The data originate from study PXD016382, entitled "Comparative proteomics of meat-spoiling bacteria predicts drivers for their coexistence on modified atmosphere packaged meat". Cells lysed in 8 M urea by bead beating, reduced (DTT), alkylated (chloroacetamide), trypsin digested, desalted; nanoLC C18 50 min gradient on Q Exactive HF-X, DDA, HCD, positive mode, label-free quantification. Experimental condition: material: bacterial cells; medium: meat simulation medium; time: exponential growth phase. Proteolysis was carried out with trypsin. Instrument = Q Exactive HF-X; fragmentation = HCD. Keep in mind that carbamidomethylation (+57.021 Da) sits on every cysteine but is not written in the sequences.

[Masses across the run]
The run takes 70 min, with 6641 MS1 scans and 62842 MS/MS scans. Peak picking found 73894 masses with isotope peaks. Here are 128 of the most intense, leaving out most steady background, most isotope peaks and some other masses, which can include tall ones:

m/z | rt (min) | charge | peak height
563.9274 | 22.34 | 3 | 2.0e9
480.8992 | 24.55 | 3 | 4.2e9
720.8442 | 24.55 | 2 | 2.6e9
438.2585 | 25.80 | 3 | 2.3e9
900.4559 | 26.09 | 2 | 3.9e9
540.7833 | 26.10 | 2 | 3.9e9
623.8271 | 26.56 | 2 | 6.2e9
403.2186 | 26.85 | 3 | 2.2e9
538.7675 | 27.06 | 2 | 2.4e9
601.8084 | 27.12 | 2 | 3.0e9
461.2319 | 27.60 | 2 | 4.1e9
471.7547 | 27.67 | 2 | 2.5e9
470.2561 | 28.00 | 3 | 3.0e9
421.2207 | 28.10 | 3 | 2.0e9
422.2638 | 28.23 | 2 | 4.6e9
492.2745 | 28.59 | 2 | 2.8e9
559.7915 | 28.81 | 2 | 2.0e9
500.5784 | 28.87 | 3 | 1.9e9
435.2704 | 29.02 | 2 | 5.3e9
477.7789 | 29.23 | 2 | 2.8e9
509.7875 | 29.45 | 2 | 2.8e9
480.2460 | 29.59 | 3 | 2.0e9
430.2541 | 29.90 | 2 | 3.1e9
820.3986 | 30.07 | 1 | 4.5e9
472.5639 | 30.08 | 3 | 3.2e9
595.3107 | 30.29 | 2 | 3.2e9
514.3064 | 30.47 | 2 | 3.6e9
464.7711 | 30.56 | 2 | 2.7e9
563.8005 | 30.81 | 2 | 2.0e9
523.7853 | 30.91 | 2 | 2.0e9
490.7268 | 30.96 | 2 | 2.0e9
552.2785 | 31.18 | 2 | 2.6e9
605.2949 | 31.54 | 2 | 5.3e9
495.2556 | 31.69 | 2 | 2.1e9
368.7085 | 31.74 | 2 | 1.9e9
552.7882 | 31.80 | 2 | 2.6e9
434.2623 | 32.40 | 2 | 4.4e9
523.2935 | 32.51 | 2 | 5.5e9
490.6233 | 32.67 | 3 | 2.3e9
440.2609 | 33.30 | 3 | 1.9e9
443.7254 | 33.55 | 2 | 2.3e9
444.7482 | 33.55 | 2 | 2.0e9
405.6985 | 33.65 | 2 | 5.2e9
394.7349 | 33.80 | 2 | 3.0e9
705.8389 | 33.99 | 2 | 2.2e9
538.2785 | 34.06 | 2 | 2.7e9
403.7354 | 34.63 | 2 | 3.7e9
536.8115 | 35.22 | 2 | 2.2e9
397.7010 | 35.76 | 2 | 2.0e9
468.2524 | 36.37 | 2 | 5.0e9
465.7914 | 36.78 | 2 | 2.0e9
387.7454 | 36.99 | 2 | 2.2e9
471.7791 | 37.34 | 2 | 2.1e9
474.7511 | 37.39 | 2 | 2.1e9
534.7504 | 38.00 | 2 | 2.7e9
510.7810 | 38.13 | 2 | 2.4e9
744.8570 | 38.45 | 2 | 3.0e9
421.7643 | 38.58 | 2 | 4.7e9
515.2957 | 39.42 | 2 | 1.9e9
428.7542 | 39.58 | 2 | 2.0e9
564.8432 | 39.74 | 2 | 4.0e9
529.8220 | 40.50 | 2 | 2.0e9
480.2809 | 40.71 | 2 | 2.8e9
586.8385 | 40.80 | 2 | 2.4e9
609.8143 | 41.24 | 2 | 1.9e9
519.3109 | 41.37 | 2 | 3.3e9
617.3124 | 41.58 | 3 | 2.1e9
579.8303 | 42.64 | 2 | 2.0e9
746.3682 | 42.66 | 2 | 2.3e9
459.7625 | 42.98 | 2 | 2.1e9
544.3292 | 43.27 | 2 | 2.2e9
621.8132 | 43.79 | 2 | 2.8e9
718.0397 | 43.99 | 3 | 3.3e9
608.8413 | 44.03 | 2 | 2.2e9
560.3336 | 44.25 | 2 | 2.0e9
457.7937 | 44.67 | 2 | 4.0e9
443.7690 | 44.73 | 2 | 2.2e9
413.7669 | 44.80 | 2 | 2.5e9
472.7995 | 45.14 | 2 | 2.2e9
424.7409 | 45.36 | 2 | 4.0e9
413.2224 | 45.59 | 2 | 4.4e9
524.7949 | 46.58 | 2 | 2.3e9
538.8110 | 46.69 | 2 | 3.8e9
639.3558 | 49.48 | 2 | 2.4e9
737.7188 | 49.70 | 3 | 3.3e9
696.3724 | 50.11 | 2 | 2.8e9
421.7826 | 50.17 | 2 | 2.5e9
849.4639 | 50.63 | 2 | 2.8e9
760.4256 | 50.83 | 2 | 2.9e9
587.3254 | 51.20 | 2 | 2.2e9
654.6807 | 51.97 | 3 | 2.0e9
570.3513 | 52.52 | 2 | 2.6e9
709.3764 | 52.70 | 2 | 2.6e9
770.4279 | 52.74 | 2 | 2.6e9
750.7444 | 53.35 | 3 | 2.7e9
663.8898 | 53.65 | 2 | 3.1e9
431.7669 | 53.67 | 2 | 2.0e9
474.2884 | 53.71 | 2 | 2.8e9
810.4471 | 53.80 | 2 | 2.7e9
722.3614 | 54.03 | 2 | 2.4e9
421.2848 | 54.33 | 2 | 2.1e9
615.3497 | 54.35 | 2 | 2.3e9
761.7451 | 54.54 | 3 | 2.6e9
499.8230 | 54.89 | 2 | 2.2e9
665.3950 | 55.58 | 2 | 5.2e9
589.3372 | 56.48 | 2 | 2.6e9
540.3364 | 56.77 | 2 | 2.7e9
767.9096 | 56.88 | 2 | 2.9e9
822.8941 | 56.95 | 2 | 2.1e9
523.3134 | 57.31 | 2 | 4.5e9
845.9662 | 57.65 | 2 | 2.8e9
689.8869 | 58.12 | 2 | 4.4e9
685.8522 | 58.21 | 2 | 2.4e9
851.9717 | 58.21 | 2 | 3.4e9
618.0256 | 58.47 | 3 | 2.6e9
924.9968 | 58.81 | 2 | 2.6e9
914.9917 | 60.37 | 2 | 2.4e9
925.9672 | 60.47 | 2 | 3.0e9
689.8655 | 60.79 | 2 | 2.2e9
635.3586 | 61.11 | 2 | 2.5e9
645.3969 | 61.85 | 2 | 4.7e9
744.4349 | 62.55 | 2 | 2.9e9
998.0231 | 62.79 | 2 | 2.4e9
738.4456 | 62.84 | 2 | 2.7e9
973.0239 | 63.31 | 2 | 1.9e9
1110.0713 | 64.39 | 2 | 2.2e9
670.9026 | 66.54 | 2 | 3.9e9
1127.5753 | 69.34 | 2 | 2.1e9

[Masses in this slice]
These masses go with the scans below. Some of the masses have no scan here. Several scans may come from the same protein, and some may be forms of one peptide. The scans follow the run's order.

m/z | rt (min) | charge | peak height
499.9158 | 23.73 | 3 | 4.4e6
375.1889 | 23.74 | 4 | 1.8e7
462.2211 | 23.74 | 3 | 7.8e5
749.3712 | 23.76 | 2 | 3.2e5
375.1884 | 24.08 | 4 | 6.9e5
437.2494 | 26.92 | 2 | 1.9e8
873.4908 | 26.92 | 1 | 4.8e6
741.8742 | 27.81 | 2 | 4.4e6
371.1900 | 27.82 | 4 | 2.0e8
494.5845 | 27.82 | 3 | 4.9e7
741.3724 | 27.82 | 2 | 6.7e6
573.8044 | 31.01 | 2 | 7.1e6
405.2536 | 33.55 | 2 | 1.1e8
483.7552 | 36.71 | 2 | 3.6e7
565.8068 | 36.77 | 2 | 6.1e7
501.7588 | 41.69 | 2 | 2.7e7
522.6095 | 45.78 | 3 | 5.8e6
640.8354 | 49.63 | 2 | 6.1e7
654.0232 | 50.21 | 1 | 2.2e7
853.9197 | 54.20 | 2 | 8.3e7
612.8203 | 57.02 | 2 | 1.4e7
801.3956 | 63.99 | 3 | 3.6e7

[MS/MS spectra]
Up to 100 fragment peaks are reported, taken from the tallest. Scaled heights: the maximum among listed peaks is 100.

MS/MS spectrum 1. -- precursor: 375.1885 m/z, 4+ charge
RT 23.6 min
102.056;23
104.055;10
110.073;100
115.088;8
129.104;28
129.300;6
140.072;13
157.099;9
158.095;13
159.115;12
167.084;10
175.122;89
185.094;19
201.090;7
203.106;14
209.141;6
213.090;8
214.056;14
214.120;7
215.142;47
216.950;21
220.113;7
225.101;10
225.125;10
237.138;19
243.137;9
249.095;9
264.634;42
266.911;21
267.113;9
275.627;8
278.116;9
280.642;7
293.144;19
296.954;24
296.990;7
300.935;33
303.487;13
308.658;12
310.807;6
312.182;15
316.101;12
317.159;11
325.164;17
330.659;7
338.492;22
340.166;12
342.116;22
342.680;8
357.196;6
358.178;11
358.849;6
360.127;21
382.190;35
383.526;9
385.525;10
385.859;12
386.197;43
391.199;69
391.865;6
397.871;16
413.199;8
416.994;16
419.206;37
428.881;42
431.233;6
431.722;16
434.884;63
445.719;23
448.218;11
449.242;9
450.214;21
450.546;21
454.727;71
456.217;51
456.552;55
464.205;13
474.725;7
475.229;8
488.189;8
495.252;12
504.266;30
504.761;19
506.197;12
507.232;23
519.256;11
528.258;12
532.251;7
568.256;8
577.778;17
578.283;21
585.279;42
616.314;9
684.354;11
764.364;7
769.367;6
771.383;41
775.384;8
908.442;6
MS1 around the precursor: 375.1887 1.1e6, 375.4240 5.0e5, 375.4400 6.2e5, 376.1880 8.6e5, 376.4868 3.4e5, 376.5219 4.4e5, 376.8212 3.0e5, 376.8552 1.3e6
Best hit: IETM(+15.99)VHSVGHSER, probability 99%
Annotated peaks: 102.056 is E immonium, 104.055 is M immonium, 110.073 is H immonium, 129.104 is internal VG-CO, 157.099 is internal VG, 158.095 is y1-NH3, 175.122 is y1, 209.141 is internal VH-CO, 215.142 is a2, 225.101 is internal HS, 225.125 is b2-H2O, 237.138 is internal VH, 243.137 is b2, 249.095 is internal TM(+15.99), 264.634 is y4^2, 293.144 is y5^2, 303.487 is y8^3, 342.680 is y6^2, 385.525 is y10^3, 385.859 is y10^3 iso1, 386.197 is y7^2, 391.199 is y3, 419.206 is y11^3, 445.719 is y8-H2O^2, 454.727 is y8^2, 495.252 is y9-H2O^2, 504.266 is y9^2, 528.258 is y4, 568.256 is y5-NH3, 577.778 is y10^2, 578.283 is y10^2 iso1, 585.279 is y5, 684.354 is y6, 771.383 is y7, 908.442 is y8

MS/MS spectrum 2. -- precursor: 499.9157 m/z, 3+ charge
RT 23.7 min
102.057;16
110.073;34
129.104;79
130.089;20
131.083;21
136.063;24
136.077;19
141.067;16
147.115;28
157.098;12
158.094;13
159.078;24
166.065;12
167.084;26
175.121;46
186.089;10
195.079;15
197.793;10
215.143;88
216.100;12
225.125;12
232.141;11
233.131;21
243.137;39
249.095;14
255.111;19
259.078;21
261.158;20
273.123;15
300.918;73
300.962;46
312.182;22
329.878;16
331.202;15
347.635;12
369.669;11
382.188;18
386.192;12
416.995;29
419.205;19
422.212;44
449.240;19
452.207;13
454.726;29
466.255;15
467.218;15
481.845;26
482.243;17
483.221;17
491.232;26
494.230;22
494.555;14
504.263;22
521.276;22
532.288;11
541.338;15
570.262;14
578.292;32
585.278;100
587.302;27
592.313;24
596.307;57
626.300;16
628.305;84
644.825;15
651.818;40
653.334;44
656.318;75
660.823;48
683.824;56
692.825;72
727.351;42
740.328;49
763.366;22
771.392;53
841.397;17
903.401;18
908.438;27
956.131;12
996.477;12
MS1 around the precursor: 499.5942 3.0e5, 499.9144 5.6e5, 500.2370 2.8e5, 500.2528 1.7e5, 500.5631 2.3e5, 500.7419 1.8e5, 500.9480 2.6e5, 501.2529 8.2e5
Same neutral mass as scan 1, in a different charge state and at about the same time. Recurring here: scan 1's y1, y5, y7, y7^2, y8, y8^2, y9^2 and y11^3.
Best hit: IETM(+15.99)VHSVGHSER, probability 99%
Annotated peaks: 102.057 is E immonium, 110.073 is H immonium, 158.094 is y1-NH3, 175.121 is y1, 215.143 is a2, 225.125 is b2-H2O, 243.137 is b2, 386.192 is y7^2, 419.205 is y11^3, 454.726 is y8^2, 494.230 is p-NH3^3, 504.263 is y9^2, 585.278 is y5, 596.307 is y11-CH4SO^2, 628.305 is y11^2, 660.823 is y12-CH4SO^2, 683.824 is y12-H2O^2, 692.825 is y12^2, 727.351 is b6, 771.392 is y7, 908.438 is y8
Probably co-isolated: GTNAAYGM(+15.99)AK/2 at m/z 500.24, with 147.115 is y1, 159.078 is b2, 273.123 is b3, 422.212 is y4, 656.318 is y6, 841.397 is y8

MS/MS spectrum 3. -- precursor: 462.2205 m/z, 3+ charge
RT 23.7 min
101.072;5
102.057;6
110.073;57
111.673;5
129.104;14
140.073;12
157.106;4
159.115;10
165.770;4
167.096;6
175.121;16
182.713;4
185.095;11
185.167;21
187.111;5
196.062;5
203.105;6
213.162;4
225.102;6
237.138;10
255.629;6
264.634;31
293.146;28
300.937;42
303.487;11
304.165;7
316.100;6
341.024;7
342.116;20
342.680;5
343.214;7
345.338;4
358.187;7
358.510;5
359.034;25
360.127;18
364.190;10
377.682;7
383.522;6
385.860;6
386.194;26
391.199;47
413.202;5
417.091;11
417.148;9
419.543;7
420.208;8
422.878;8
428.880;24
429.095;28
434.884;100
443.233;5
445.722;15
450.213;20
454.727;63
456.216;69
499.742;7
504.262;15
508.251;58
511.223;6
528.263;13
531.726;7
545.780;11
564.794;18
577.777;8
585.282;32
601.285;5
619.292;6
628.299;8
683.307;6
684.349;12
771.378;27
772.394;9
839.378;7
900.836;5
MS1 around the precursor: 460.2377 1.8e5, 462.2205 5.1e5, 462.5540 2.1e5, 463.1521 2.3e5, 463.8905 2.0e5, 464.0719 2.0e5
Compared with scan 1, this peptide measures about 113.09 Da lighter. The two peak together, so the shorter may have broken off the longer in the ion source. Shared peaks include that scan's y5^2, y6, y6^2, y7, y7^2, y8^2, y9^2 and y10^2.
Best hit: ETM(+15.99)VHSVGHSER, probability 99%
Annotated peaks: 102.057 is a1, 110.073 is H immonium, 159.115 is internal SV-CO, 175.121 is y1, 187.111 is internal SV, 203.105 is a2, 225.102 is internal HS, 237.138 is internal VH, 255.629 is y4-H2O^2, 264.634 is y4^2, 293.146 is y5^2, 304.165 is y2, 342.680 is y6^2, 360.127 is b3-H2O, 377.682 is y7-NH3^2, 386.194 is y7^2, 391.199 is y3, 445.722 is y8-H2O^2, 454.727 is y8^2, 456.216 is p-H2O^3, 504.262 is y9^2, 528.263 is y4, 545.780 is y10-CH4SO^2, 577.777 is y10^2, 585.282 is y5, 619.292 is y11-H2O^2, 628.299 is y11^2, 684.349 is y6, 771.378 is y7, 839.378 is b8-H2O

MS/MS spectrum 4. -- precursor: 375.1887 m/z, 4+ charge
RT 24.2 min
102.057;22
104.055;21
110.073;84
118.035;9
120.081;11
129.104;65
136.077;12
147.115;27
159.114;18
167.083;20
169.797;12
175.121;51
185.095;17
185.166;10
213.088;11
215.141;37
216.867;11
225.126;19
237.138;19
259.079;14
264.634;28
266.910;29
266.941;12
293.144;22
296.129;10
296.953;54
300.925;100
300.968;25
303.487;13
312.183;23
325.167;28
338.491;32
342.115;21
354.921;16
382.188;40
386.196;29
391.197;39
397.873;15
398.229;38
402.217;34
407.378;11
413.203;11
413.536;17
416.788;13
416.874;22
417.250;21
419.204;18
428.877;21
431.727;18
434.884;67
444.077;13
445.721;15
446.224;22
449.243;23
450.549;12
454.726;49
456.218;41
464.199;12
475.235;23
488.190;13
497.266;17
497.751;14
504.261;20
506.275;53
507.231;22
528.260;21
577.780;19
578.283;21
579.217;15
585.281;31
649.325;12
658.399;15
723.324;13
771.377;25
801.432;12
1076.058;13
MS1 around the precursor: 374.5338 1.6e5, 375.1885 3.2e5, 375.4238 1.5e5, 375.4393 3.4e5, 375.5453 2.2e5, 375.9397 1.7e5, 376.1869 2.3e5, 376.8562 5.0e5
Same neutral mass as scan 2, at another charge. Recurring here: that scan's y1, y5, y7, y7^2, y8^2, y9^2 and y11^3.
Best hit: IETM(+15.99)VHSVGHSER, probability 99%
Annotated peaks: 102.057 is E immonium, 104.055 is M immonium, 110.073 is H immonium, 175.121 is y1, 215.141 is a2, 225.126 is b2-H2O, 264.634 is y4^2, 293.144 is y5^2, 303.487 is y8^3, 386.196 is y7^2, 391.197 is y3, 419.204 is y11^3, 445.721 is y8-H2O^2, 454.726 is y8^2, 504.261 is y9^2, 528.260 is y4, 577.780 is y10^2, 578.283 is y10^2 iso1, 585.281 is y5, 771.377 is y7

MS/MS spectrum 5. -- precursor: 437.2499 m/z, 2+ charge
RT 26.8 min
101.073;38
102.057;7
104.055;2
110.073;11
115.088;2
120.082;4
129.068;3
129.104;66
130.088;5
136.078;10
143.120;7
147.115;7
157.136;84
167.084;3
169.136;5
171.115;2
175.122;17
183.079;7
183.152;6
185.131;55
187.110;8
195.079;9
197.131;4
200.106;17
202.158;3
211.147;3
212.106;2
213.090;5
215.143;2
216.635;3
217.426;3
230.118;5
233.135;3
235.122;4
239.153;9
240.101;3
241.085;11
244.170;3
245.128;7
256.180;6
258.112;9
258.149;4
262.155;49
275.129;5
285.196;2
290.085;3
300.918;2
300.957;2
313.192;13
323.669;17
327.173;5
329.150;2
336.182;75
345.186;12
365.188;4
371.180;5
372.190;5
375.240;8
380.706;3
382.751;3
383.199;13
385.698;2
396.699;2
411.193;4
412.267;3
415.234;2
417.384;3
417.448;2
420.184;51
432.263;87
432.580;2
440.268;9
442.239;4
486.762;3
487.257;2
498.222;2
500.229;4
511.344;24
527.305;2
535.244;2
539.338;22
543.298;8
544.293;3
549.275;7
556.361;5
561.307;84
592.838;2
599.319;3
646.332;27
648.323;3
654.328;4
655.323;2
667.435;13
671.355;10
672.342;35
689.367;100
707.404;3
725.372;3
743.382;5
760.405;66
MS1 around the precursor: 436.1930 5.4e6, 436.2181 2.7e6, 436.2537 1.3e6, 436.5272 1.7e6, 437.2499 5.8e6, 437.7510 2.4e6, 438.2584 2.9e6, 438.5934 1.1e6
Best hit: LAQEGISR, probability 99%
Annotated peaks: 101.073 is Q immonium, 102.057 is E immonium, 143.120 is internal GI-CO, 157.136 is a2, 171.115 is internal GI, 175.122 is y1, 185.131 is b2, 200.106 is internal AQ, 216.635 is y4^2, 230.118 is internal QE-CO, 240.101 is internal QE-H2O, 245.128 is y2-NH3, 258.112 is internal QE, 258.149 is internal GIS, 262.155 is y2, 285.196 is a3, 313.192 is b3, 329.150 is internal AQE, 336.182 is y6-H2O^2, 345.186 is y6^2, 372.190 is y7-NH3^2, 375.240 is y3, 380.706 is y7^2, 415.234 is y4-NH3, 432.263 is y4, 442.239 is b4, 543.298 is y5-H2O, 561.307 is y5, 671.355 is y6-H2O, 672.342 is y6-NH3, 689.367 is y6, 743.382 is y7-NH3, 760.405 is y7

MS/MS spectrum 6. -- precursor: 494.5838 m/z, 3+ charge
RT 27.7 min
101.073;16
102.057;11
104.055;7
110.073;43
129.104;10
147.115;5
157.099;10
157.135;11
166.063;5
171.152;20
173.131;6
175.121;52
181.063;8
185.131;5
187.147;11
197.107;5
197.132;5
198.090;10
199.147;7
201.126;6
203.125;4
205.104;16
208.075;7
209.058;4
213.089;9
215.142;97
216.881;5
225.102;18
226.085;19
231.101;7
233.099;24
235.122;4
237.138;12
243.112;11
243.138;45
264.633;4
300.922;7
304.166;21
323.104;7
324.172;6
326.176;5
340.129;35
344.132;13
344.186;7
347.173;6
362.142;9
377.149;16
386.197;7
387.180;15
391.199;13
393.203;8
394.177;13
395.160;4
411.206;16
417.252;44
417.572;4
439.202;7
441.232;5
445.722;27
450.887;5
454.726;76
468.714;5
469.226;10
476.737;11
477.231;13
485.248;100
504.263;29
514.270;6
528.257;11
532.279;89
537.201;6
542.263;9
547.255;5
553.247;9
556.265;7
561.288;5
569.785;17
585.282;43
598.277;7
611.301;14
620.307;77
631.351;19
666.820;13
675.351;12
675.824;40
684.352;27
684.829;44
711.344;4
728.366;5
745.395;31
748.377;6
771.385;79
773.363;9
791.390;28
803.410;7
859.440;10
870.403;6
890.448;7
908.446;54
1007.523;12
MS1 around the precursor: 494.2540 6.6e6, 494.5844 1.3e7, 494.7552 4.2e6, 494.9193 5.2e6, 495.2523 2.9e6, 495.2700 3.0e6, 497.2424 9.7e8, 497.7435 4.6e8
Compared with scan 1, the neutral mass is about 16.00 Da lighter. Shared peaks include scan 1's y4^2, y5, y6, y7, y7^2, y8, y8^2 and y9^2. Shifted by that mass, divided by the ion's charge: that scan's y10^2 to 569.785.
Best hit: IETMVHSVGHSER, probability 99%
Annotated peaks: 102.057 is E immonium, 104.055 is M immonium, 110.073 is H immonium, 129.104 is internal VG-CO, 157.099 is internal VG, 175.121 is y1, 197.107 is internal HS-CO, 205.104 is internal TM-CO, 213.089 is internal ET-H2O, 215.142 is a2, 225.102 is internal HS, 231.101 is internal ET, 233.099 is internal TM, 237.138 is internal VH, 243.138 is b2, 264.633 is y4^2, 304.166 is y2, 324.172 is internal VHS, 326.176 is b3-H2O, 344.132 is internal ETM-H2O, 344.186 is b3, 362.142 is internal ETM, 386.197 is y7^2, 391.199 is y3, 445.722 is y8-H2O^2, 454.726 is y8^2, 469.226 is internal TMVH, 504.263 is y9^2, 528.257 is y4, 569.785 is y10^2, 585.282 is y5, 611.301 is y11-H2O^2, 620.307 is y11^2, 675.824 is y12-H2O^2, 684.352 is y6, 684.829 is y12^2, 771.385 is y7, 908.446 is y8, 1007.523 is y9

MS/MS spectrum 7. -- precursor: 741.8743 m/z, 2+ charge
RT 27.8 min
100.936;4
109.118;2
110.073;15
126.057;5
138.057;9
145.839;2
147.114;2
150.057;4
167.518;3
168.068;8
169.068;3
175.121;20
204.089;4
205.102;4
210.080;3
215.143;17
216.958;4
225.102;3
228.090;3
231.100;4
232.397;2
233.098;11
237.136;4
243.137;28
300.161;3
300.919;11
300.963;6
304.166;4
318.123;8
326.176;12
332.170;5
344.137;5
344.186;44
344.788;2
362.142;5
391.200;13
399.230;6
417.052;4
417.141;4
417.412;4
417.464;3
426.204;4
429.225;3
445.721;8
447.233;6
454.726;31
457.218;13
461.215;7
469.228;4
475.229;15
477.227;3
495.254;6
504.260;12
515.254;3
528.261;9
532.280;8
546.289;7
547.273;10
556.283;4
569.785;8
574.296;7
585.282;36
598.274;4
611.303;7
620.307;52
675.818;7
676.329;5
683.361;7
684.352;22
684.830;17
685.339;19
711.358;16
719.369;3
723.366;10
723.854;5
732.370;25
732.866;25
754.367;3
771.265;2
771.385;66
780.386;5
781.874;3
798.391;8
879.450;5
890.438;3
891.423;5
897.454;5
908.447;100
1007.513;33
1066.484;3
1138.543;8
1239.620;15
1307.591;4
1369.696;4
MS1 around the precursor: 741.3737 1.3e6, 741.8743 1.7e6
Best hit: IETMVHSVGHSER at M+1, probability 99%
Annotated peaks: 110.073 is H immonium, 175.121 is y1, 205.102 is internal TM-CO, 215.143 is a2, 225.102 is internal HS, 231.100 is internal ET, 233.098 is internal TM, 237.136 is internal VH, 243.137 is b2, 304.166 is y2, 326.176 is b3-H2O, 332.170 is internal TMV, 344.186 is b3, 362.142 is internal ETM, 391.200 is y3, 445.721 is y8-H2O^2, 447.233 is a4, 454.726 is y8^2, 457.218 is b4-H2O, 461.215 is internal ETMV, 469.228 is internal TMVH, 475.229 is b4, 495.254 is y9-H2O^2, 504.260 is y9^2, 528.261 is y4, 556.283 is b5-H2O, 569.785 is y10^2, 574.296 is b5, 585.282 is y5, 611.303 is y11-H2O^2, 620.307 is y11^2, 675.818 is y12-H2O^2, 683.361 is a6, 684.352 is y6, 684.830 is y12^2, 711.358 is b6, 732.370 is p-H2O^2, 732.866 is p-H2O^2 iso1, 771.385 is y7, 780.386 is b7-H2O, 798.391 is b7, 879.450 is b8-H2O, 890.438 is y8-H2O, 891.423 is y8-NH3, 897.454 is b8, 908.447 is y8, 1007.513 is y9

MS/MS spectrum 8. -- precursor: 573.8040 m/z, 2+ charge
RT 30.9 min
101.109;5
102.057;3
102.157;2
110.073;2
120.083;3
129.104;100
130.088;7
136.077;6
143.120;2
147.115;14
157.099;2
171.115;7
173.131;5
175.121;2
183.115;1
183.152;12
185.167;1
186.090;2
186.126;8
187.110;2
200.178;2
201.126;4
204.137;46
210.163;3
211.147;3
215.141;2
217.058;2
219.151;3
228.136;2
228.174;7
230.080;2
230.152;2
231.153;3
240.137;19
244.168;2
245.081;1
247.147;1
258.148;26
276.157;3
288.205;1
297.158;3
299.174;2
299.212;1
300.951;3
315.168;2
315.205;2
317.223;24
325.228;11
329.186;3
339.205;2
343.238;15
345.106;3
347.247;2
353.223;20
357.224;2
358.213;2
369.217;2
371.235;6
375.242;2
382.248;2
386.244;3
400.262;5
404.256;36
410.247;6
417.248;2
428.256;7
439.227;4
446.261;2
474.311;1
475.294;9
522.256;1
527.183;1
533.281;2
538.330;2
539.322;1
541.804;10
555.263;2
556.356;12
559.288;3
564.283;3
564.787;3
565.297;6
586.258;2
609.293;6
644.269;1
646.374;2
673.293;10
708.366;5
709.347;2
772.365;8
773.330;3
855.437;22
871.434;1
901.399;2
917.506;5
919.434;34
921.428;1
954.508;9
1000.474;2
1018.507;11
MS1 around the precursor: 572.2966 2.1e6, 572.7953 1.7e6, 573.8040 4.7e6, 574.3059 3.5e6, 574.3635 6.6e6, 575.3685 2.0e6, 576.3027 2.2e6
Best hit: KVFVSM(+15.99)YEK, probability 99%
Annotated peaks: 101.109 is a1, 102.057 is E immonium, 120.083 is F immonium, 129.104 is y1-H2O, 130.088 is y1-NH3, 136.077 is Y immonium, 147.115 is y1, 200.178 is a2, 210.163 is b2-H2O, 211.147 is b2-NH3, 228.174 is b2, 258.148 is y2-H2O, 276.157 is y2, 347.247 is a3, 357.224 is b3-H2O, 358.213 is b3-NH3, 375.242 is b3, 439.227 is y3, 474.311 is b4, 527.183 is internal SM(+15.99)YE, 541.804 is p-CH4SO^2, 564.787 is p-H2O^2, 565.297 is p-NH3^2, 586.258 is y4, 609.293 is y5-CH4SO, 673.293 is y5, 708.366 is b6, 772.365 is y6, 855.437 is y7-CH4SO, 871.434 is b7, 901.399 is y7-H2O, 919.434 is y7, 954.508 is y8-CH4SO, 1000.474 is b8, 1018.507 is y8

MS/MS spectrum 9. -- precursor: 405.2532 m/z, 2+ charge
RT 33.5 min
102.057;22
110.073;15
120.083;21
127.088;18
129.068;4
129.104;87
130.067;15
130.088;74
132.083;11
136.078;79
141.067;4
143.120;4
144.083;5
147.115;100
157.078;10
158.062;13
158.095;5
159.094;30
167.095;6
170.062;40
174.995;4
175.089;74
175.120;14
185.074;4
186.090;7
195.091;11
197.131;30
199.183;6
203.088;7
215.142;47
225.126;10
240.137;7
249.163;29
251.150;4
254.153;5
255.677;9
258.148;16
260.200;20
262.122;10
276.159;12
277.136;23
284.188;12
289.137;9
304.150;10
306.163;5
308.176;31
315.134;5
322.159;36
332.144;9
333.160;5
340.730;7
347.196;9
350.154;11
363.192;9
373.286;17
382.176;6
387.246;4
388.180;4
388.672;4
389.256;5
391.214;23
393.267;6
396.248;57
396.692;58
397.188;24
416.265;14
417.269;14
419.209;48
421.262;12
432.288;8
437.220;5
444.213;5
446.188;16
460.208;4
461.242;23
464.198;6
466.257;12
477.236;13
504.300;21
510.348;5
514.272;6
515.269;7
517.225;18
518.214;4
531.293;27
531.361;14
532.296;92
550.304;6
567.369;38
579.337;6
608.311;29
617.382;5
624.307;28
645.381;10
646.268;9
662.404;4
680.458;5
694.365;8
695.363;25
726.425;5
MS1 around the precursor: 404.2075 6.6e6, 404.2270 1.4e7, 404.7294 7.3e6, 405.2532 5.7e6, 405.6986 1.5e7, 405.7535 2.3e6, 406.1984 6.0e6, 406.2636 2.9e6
Best hit: ELGHLIK, probability 99%
Annotated peaks: 102.057 is a1, 110.073 is H immonium, 129.104 is y1-H2O, 130.088 is y1-NH3, 147.115 is y1, 215.142 is a2, 225.126 is b2-H2O, 255.677 is y4^2, 260.200 is y2, 284.188 is y5^2, 308.176 is internal LGH, 340.730 is y6^2, 373.286 is y3, 396.248 is p-H2O^2, 419.209 is b4-H2O, 421.262 is internal LGHL, 437.220 is b4, 510.348 is y4, 532.296 is b5-H2O, 550.304 is b5, 567.369 is y5, 645.381 is b6-H2O, 680.458 is y6

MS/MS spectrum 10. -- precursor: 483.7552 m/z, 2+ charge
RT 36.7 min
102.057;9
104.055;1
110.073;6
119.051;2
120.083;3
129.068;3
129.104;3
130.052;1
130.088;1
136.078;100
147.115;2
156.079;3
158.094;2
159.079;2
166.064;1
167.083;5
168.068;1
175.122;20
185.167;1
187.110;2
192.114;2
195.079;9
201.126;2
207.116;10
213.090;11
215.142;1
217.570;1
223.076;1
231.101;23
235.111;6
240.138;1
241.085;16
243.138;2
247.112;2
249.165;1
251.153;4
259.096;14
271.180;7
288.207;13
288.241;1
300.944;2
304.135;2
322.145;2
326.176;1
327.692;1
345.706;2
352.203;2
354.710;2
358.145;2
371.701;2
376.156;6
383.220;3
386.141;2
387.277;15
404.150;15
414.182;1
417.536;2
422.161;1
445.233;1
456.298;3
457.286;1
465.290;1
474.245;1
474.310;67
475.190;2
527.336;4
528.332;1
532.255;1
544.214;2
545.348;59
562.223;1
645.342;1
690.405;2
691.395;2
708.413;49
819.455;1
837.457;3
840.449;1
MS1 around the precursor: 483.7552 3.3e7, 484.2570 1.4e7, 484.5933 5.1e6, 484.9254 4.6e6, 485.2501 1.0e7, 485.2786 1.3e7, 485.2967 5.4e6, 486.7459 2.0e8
Best hit: EEYASVIR, probability 99%
Annotated peaks: 102.057 is a1, 136.078 is Y immonium, 158.094 is y1-NH3, 159.079 is internal AS, 175.122 is y1, 187.110 is internal SV, 207.116 is internal YA-CO, 231.101 is a2, 235.111 is internal YA, 241.085 is b2-H2O, 259.096 is b2, 271.180 is y2-NH3, 288.207 is y2, 304.135 is internal YAS-H2O, 322.145 is internal YAS, 345.706 is y6-H2O^2, 354.710 is y6^2, 387.277 is y3, 404.150 is b3-H2O, 422.161 is b3, 456.298 is y4-H2O, 457.286 is y4-NH3, 474.310 is y4, 475.190 is b4-H2O, 527.336 is y5-H2O, 545.348 is y5, 562.223 is b5-H2O, 690.405 is y6-H2O, 708.413 is y6, 837.457 is y7

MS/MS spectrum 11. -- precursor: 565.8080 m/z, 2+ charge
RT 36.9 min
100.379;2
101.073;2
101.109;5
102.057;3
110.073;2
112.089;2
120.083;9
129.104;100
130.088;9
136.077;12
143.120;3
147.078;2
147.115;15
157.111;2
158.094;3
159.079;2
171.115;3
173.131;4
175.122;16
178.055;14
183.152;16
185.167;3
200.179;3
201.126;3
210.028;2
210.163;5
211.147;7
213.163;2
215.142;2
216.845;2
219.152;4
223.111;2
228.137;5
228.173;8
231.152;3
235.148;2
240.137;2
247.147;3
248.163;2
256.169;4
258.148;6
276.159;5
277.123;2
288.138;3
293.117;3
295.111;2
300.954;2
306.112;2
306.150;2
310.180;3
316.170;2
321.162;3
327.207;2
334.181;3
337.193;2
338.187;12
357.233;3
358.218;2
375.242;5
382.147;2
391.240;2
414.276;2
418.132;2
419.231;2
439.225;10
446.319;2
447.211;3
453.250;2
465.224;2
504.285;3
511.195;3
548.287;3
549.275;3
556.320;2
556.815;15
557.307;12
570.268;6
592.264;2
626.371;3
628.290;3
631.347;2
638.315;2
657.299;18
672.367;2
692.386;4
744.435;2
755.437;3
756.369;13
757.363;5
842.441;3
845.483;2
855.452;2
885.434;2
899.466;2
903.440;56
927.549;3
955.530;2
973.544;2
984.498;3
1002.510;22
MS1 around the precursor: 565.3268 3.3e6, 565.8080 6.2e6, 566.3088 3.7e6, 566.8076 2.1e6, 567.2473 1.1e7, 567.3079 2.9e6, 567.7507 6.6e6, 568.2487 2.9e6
Against scan 8, the neutral mass is about 15.99 Da lighter. The peaks in common include scan 8's b2, b3, y1, y2 and y3. Moved by the same mass: that scan's b6 to 692.386, b7 to 855.452, b8 to 984.498, y4 to 570.268, y5 to 657.299.
Best hit: KVFVSMYEK, probability 99%
Annotated peaks: 101.109 is a1, 102.057 is E immonium, 120.083 is F immonium, 129.104 is y1-H2O, 130.088 is y1-NH3, 136.077 is Y immonium, 147.115 is y1, 200.179 is a2, 210.163 is b2-H2O, 211.147 is b2-NH3, 219.152 is internal VF-CO, 228.173 is b2, 247.147 is internal VF, 258.148 is y2-H2O, 276.159 is y2, 277.123 is y4-NH3^2, 293.117 is internal YE, 316.170 is internal FVS-H2O, 334.181 is internal FVS, 338.187 is b6-NH3^2, 357.233 is b3-H2O, 358.218 is b3-NH3, 375.242 is b3, 382.147 is internal SMY, 439.225 is y3, 465.224 is internal FVSM, 511.195 is internal SMYE, 570.268 is y4, 657.299 is y5, 692.386 is b6, 756.369 is y6, 855.452 is b7, 885.434 is y7-H2O, 903.440 is y7, 984.498 is b8, 1002.510 is y8

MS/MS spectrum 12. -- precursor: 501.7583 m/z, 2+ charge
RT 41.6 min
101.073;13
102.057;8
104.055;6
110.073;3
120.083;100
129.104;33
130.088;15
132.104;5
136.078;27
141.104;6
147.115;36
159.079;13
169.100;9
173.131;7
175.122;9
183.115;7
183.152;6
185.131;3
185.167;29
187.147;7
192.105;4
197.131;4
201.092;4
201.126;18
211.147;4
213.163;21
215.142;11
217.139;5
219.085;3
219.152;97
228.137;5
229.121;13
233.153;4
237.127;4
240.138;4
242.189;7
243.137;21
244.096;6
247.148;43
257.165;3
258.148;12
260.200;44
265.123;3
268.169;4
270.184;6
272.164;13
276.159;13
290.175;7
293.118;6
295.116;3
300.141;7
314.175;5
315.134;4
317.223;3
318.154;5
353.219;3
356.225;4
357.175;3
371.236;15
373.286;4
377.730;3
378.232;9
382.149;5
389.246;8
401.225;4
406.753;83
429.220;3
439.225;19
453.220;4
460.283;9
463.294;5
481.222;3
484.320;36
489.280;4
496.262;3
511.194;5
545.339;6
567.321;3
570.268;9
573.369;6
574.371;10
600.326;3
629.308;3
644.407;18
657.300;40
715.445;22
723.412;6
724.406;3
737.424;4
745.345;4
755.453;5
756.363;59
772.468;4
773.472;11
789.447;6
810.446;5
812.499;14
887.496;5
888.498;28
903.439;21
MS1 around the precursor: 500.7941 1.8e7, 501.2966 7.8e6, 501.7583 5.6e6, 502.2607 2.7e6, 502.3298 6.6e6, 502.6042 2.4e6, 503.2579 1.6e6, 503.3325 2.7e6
Against scan 11, this peptide measures about 128.10 Da lighter. The peaks in common include that scan's y1, y2, y3, y4, y5, y6 and y7. Shifted by that mass: scan 11's b3 to 247.148 (b2 here).
Best hit: VFVSMYEK, probability 99%
Annotated peaks: 102.057 is E immonium, 104.055 is M immonium, 120.083 is F immonium, 129.104 is y1-H2O, 130.088 is y1-NH3, 136.078 is Y immonium, 147.115 is y1, 219.152 is a2, 247.148 is b2, 258.148 is y2-H2O, 276.159 is y2, 300.141 is internal VSM-H2O, 318.154 is internal VSM, 382.149 is internal SMY, 439.225 is y3, 481.222 is internal VSMY, 511.194 is internal SMYE, 570.268 is y4, 657.300 is y5, 756.363 is y6, 903.439 is y7
Probably co-isolated: IDQALAELK/2 at m/z 500.79, with 229.121 is b2, 260.200 is y2, 389.246 is y3, 460.283 is y4, 573.369 is y5, 644.407 is y6, 772.468 is y7, 887.496 is y8

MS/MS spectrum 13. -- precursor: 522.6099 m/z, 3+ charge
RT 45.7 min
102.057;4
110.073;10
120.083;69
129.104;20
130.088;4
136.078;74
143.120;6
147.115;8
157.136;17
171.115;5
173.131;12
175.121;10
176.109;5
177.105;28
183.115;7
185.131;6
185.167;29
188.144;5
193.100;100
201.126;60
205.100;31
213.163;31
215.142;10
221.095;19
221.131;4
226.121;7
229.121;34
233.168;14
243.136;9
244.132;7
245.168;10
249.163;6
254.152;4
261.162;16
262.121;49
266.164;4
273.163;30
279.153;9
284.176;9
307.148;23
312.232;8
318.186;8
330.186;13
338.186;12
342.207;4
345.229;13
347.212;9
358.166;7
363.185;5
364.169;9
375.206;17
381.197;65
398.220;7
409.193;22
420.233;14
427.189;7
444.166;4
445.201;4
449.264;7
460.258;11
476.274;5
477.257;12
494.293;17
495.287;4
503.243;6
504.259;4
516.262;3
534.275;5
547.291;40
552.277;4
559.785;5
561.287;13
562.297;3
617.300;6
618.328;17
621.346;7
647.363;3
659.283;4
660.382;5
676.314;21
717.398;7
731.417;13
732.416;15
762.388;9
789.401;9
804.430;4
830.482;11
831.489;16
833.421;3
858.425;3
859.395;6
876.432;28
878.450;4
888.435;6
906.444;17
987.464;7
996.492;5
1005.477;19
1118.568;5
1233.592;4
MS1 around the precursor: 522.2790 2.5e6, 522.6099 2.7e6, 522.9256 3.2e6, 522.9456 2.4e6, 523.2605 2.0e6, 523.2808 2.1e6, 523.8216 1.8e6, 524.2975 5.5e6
Best hit: ERFTLDSGLSDAVR, probability 90%
Annotated peaks: 102.057 is a1, 120.083 is F immonium, 175.121 is y1, 345.229 is y3, 460.258 is y4, 516.262 is b4-H2O, 534.275 is b4, 547.291 is y5, 647.363 is b5, 660.382 is y6, 717.398 is y7, 762.388 is b6, 804.430 is y8, 878.450 is a8, 888.435 is b8-H2O, 906.444 is b8
Probably co-isolated: GYIDIESIDYNHK/3 at m/z 522.93, with 147.115 is y1, 221.095 is b2, 284.176 is y2, 398.220 is y3, 561.287 is y4, 562.297 is b5, 676.314 is y5, 789.401 is y6, 876.432 is y7, 1005.477 is y8, 1118.568 is y9, 1233.592 is y10

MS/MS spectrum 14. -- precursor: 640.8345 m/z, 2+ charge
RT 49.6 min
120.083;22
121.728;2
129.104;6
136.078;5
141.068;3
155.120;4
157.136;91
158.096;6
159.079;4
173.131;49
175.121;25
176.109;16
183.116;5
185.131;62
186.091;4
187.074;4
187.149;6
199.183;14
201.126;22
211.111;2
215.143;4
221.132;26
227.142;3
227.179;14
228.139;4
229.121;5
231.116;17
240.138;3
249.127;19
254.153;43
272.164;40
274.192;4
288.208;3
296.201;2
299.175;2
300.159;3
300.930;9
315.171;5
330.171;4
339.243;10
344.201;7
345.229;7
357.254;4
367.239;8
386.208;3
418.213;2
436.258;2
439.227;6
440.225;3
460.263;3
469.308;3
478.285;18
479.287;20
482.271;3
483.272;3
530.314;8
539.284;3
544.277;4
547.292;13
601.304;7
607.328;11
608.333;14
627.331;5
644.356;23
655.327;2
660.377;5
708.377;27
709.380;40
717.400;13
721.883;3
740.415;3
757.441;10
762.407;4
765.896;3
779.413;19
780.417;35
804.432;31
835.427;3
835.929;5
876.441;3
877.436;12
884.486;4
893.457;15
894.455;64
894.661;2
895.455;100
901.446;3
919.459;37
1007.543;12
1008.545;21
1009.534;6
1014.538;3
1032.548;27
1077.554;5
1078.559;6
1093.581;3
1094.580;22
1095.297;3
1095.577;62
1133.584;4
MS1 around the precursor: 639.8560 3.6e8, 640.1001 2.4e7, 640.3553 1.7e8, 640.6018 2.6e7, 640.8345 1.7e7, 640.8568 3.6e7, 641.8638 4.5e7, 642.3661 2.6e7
Compared with scan 13, this peptide measures about 285.15 Da lighter. Recurring here: scan 13's y1, y3, y5, y6, y7 and y8. Moved by the same mass: that scan's b4 to 249.127 (b2 here).
Best hit: FTLDSGLSDAVR, probability 99%
Annotated peaks: 120.083 is F immonium, 158.096 is y1-NH3, 175.121 is y1, 221.132 is a2, 231.116 is b2-H2O, 249.127 is b2, 274.192 is y2, 344.201 is b3-H2O, 345.229 is y3, 547.292 is y5, 660.377 is y6, 717.400 is y7, 804.432 is y8, 901.446 is y9-H2O, 919.459 is y9, 1014.538 is y10-H2O, 1032.548 is y10
Probably co-isolated: ALSLNATEGFVR/2 at m/z 639.35, with 185.131 is b2, 272.164 is b3, 478.285 is y4, 607.328 is y5, 708.377 is y6, 779.413 is y7, 893.457 is y8, 1093.581 is y10

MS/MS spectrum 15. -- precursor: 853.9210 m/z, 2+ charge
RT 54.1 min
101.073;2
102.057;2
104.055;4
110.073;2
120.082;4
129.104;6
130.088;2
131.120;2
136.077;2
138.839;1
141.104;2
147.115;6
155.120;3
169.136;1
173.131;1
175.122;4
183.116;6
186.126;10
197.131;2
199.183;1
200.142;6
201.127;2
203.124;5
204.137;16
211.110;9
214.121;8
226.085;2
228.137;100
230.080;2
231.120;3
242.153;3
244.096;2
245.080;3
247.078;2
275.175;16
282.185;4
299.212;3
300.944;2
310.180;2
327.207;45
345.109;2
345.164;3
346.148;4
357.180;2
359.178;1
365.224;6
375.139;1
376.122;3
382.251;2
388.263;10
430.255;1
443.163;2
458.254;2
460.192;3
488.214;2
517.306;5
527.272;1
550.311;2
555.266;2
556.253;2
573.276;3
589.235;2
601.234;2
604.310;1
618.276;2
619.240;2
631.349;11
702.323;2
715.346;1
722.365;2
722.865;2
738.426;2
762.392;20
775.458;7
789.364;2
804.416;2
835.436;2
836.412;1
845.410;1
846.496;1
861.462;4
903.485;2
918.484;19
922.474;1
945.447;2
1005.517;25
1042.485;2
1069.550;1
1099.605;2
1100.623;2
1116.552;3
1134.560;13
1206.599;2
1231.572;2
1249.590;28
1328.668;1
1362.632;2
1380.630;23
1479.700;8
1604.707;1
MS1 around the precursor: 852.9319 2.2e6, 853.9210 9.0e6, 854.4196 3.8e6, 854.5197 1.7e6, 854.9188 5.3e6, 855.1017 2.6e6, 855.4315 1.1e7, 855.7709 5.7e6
Best hit: INVMDESGVMNELAGK, probability 99%
Annotated peaks: 102.057 is E immonium, 104.055 is M immonium, 129.104 is y1-H2O, 130.088 is y1-NH3, 147.115 is y1, 186.126 is y2-H2O, 200.142 is a2, 203.124 is internal VM-CO, 204.137 is y2, 211.110 is b2-NH3, 214.121 is internal NV, 226.085 is internal NE-H2O, 228.137 is b2, 231.120 is internal VM, 242.153 is internal LAG, 244.096 is internal NE, 245.080 is internal DE, 247.078 is internal MD, 275.175 is y3, 299.212 is a3, 310.180 is b3-NH3, 327.207 is b3, 345.164 is internal NVM, 346.148 is internal VMD, 357.180 is internal NEL, 375.139 is internal MNE, 376.122 is internal MDE, 388.263 is y4, 430.255 is a4, 458.254 is b4, 460.192 is internal NVMD, 517.306 is y5, 555.266 is b5-H2O, 556.253 is b5-NH3, 573.276 is b5, 631.349 is y6, 702.323 is b6, 762.392 is y7, 845.410 is p-NH3^2, 861.462 is y8, 918.484 is y9, 945.447 is b9, 1005.517 is y10, 1116.552 is y11-H2O, 1134.560 is y11, 1231.572 is y12-H2O, 1249.590 is y12, 1362.632 is y13-H2O, 1380.630 is y13, 1479.700 is y14

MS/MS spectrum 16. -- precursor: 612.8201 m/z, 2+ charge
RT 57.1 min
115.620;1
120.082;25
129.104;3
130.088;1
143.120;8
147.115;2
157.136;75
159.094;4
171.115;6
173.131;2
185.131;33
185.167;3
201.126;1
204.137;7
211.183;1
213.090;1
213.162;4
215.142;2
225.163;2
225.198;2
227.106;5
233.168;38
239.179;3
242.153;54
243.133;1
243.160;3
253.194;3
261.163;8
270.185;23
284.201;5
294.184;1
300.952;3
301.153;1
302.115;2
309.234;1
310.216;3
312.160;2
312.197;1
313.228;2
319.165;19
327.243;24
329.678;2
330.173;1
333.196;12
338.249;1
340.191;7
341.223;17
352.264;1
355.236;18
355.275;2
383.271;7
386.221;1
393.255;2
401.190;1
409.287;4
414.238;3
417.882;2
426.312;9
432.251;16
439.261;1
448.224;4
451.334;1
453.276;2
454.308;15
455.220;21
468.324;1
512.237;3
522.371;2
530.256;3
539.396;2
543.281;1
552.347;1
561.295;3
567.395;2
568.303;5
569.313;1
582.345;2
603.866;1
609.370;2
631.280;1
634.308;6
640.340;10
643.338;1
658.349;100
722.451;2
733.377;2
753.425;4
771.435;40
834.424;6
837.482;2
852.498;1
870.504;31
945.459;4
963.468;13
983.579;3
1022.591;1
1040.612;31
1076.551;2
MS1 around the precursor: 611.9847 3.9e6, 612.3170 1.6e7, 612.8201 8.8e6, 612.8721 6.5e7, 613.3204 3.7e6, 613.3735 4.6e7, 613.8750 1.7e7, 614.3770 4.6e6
Best hit: FIETVWDWK at M+1, probability 99%
Annotated peaks: 120.082 is F immonium, 129.104 is y1-H2O, 130.088 is y1-NH3, 147.115 is y1, 159.094 is W immonium, 233.168 is a2, 261.163 is b2, 333.196 is y2, 448.224 is y3, 634.308 is y4, 733.377 is y5, 834.424 is y6, 945.459 is y7-H2O, 963.468 is y7, 1076.551 is y8

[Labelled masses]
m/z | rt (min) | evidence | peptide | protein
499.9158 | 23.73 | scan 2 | IETM(+15.99)VHSVGHSER | valS
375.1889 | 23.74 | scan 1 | IETM(+15.99)VHSVGHSER | valS
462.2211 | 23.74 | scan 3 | ETM(+15.99)VHSVGHSER | valS
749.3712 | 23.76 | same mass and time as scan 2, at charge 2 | IETM(+15.99)VHSVGHSER | valS
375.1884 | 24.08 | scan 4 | IETM(+15.99)VHSVGHSER | valS
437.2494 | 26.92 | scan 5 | LAQEGISR | valS
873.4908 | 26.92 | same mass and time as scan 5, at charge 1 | LAQEGISR | valS
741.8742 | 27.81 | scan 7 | IETMVHSVGHSER at M+1 | valS
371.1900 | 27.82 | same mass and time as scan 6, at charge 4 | IETMVHSVGHSER | valS
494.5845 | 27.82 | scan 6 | IETMVHSVGHSER | valS
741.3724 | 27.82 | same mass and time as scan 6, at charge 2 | IETMVHSVGHSER | valS
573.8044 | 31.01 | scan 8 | KVFVSM(+15.99)YEK | valS
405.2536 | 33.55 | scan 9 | ELGHLIK | valS
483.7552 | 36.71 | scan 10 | EEYASVIR | valS
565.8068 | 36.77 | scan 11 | KVFVSMYEK | valS
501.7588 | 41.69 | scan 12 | VFVSMYEK | valS
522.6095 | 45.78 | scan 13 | ERFTLDSGLSDAVR | valS
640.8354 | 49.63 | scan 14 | FTLDSGLSDAVR | valS
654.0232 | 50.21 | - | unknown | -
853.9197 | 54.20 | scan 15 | INVMDESGVMNELAGK | valS
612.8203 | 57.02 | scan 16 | FIETVWDWK at M+1 | valS
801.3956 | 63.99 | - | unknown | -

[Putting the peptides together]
- Scans 1, 2, 3, 4, 5, 6, 7, 8, 9, 10, 11, 12, 13, 14, 15 and 16: 11 peptides of Valine--tRNA ligase (valS, A0AAW9KDL0). These scans cover residues 100-107, 115-131, 146-168, 297-312 and 331-350 of its 881 residues.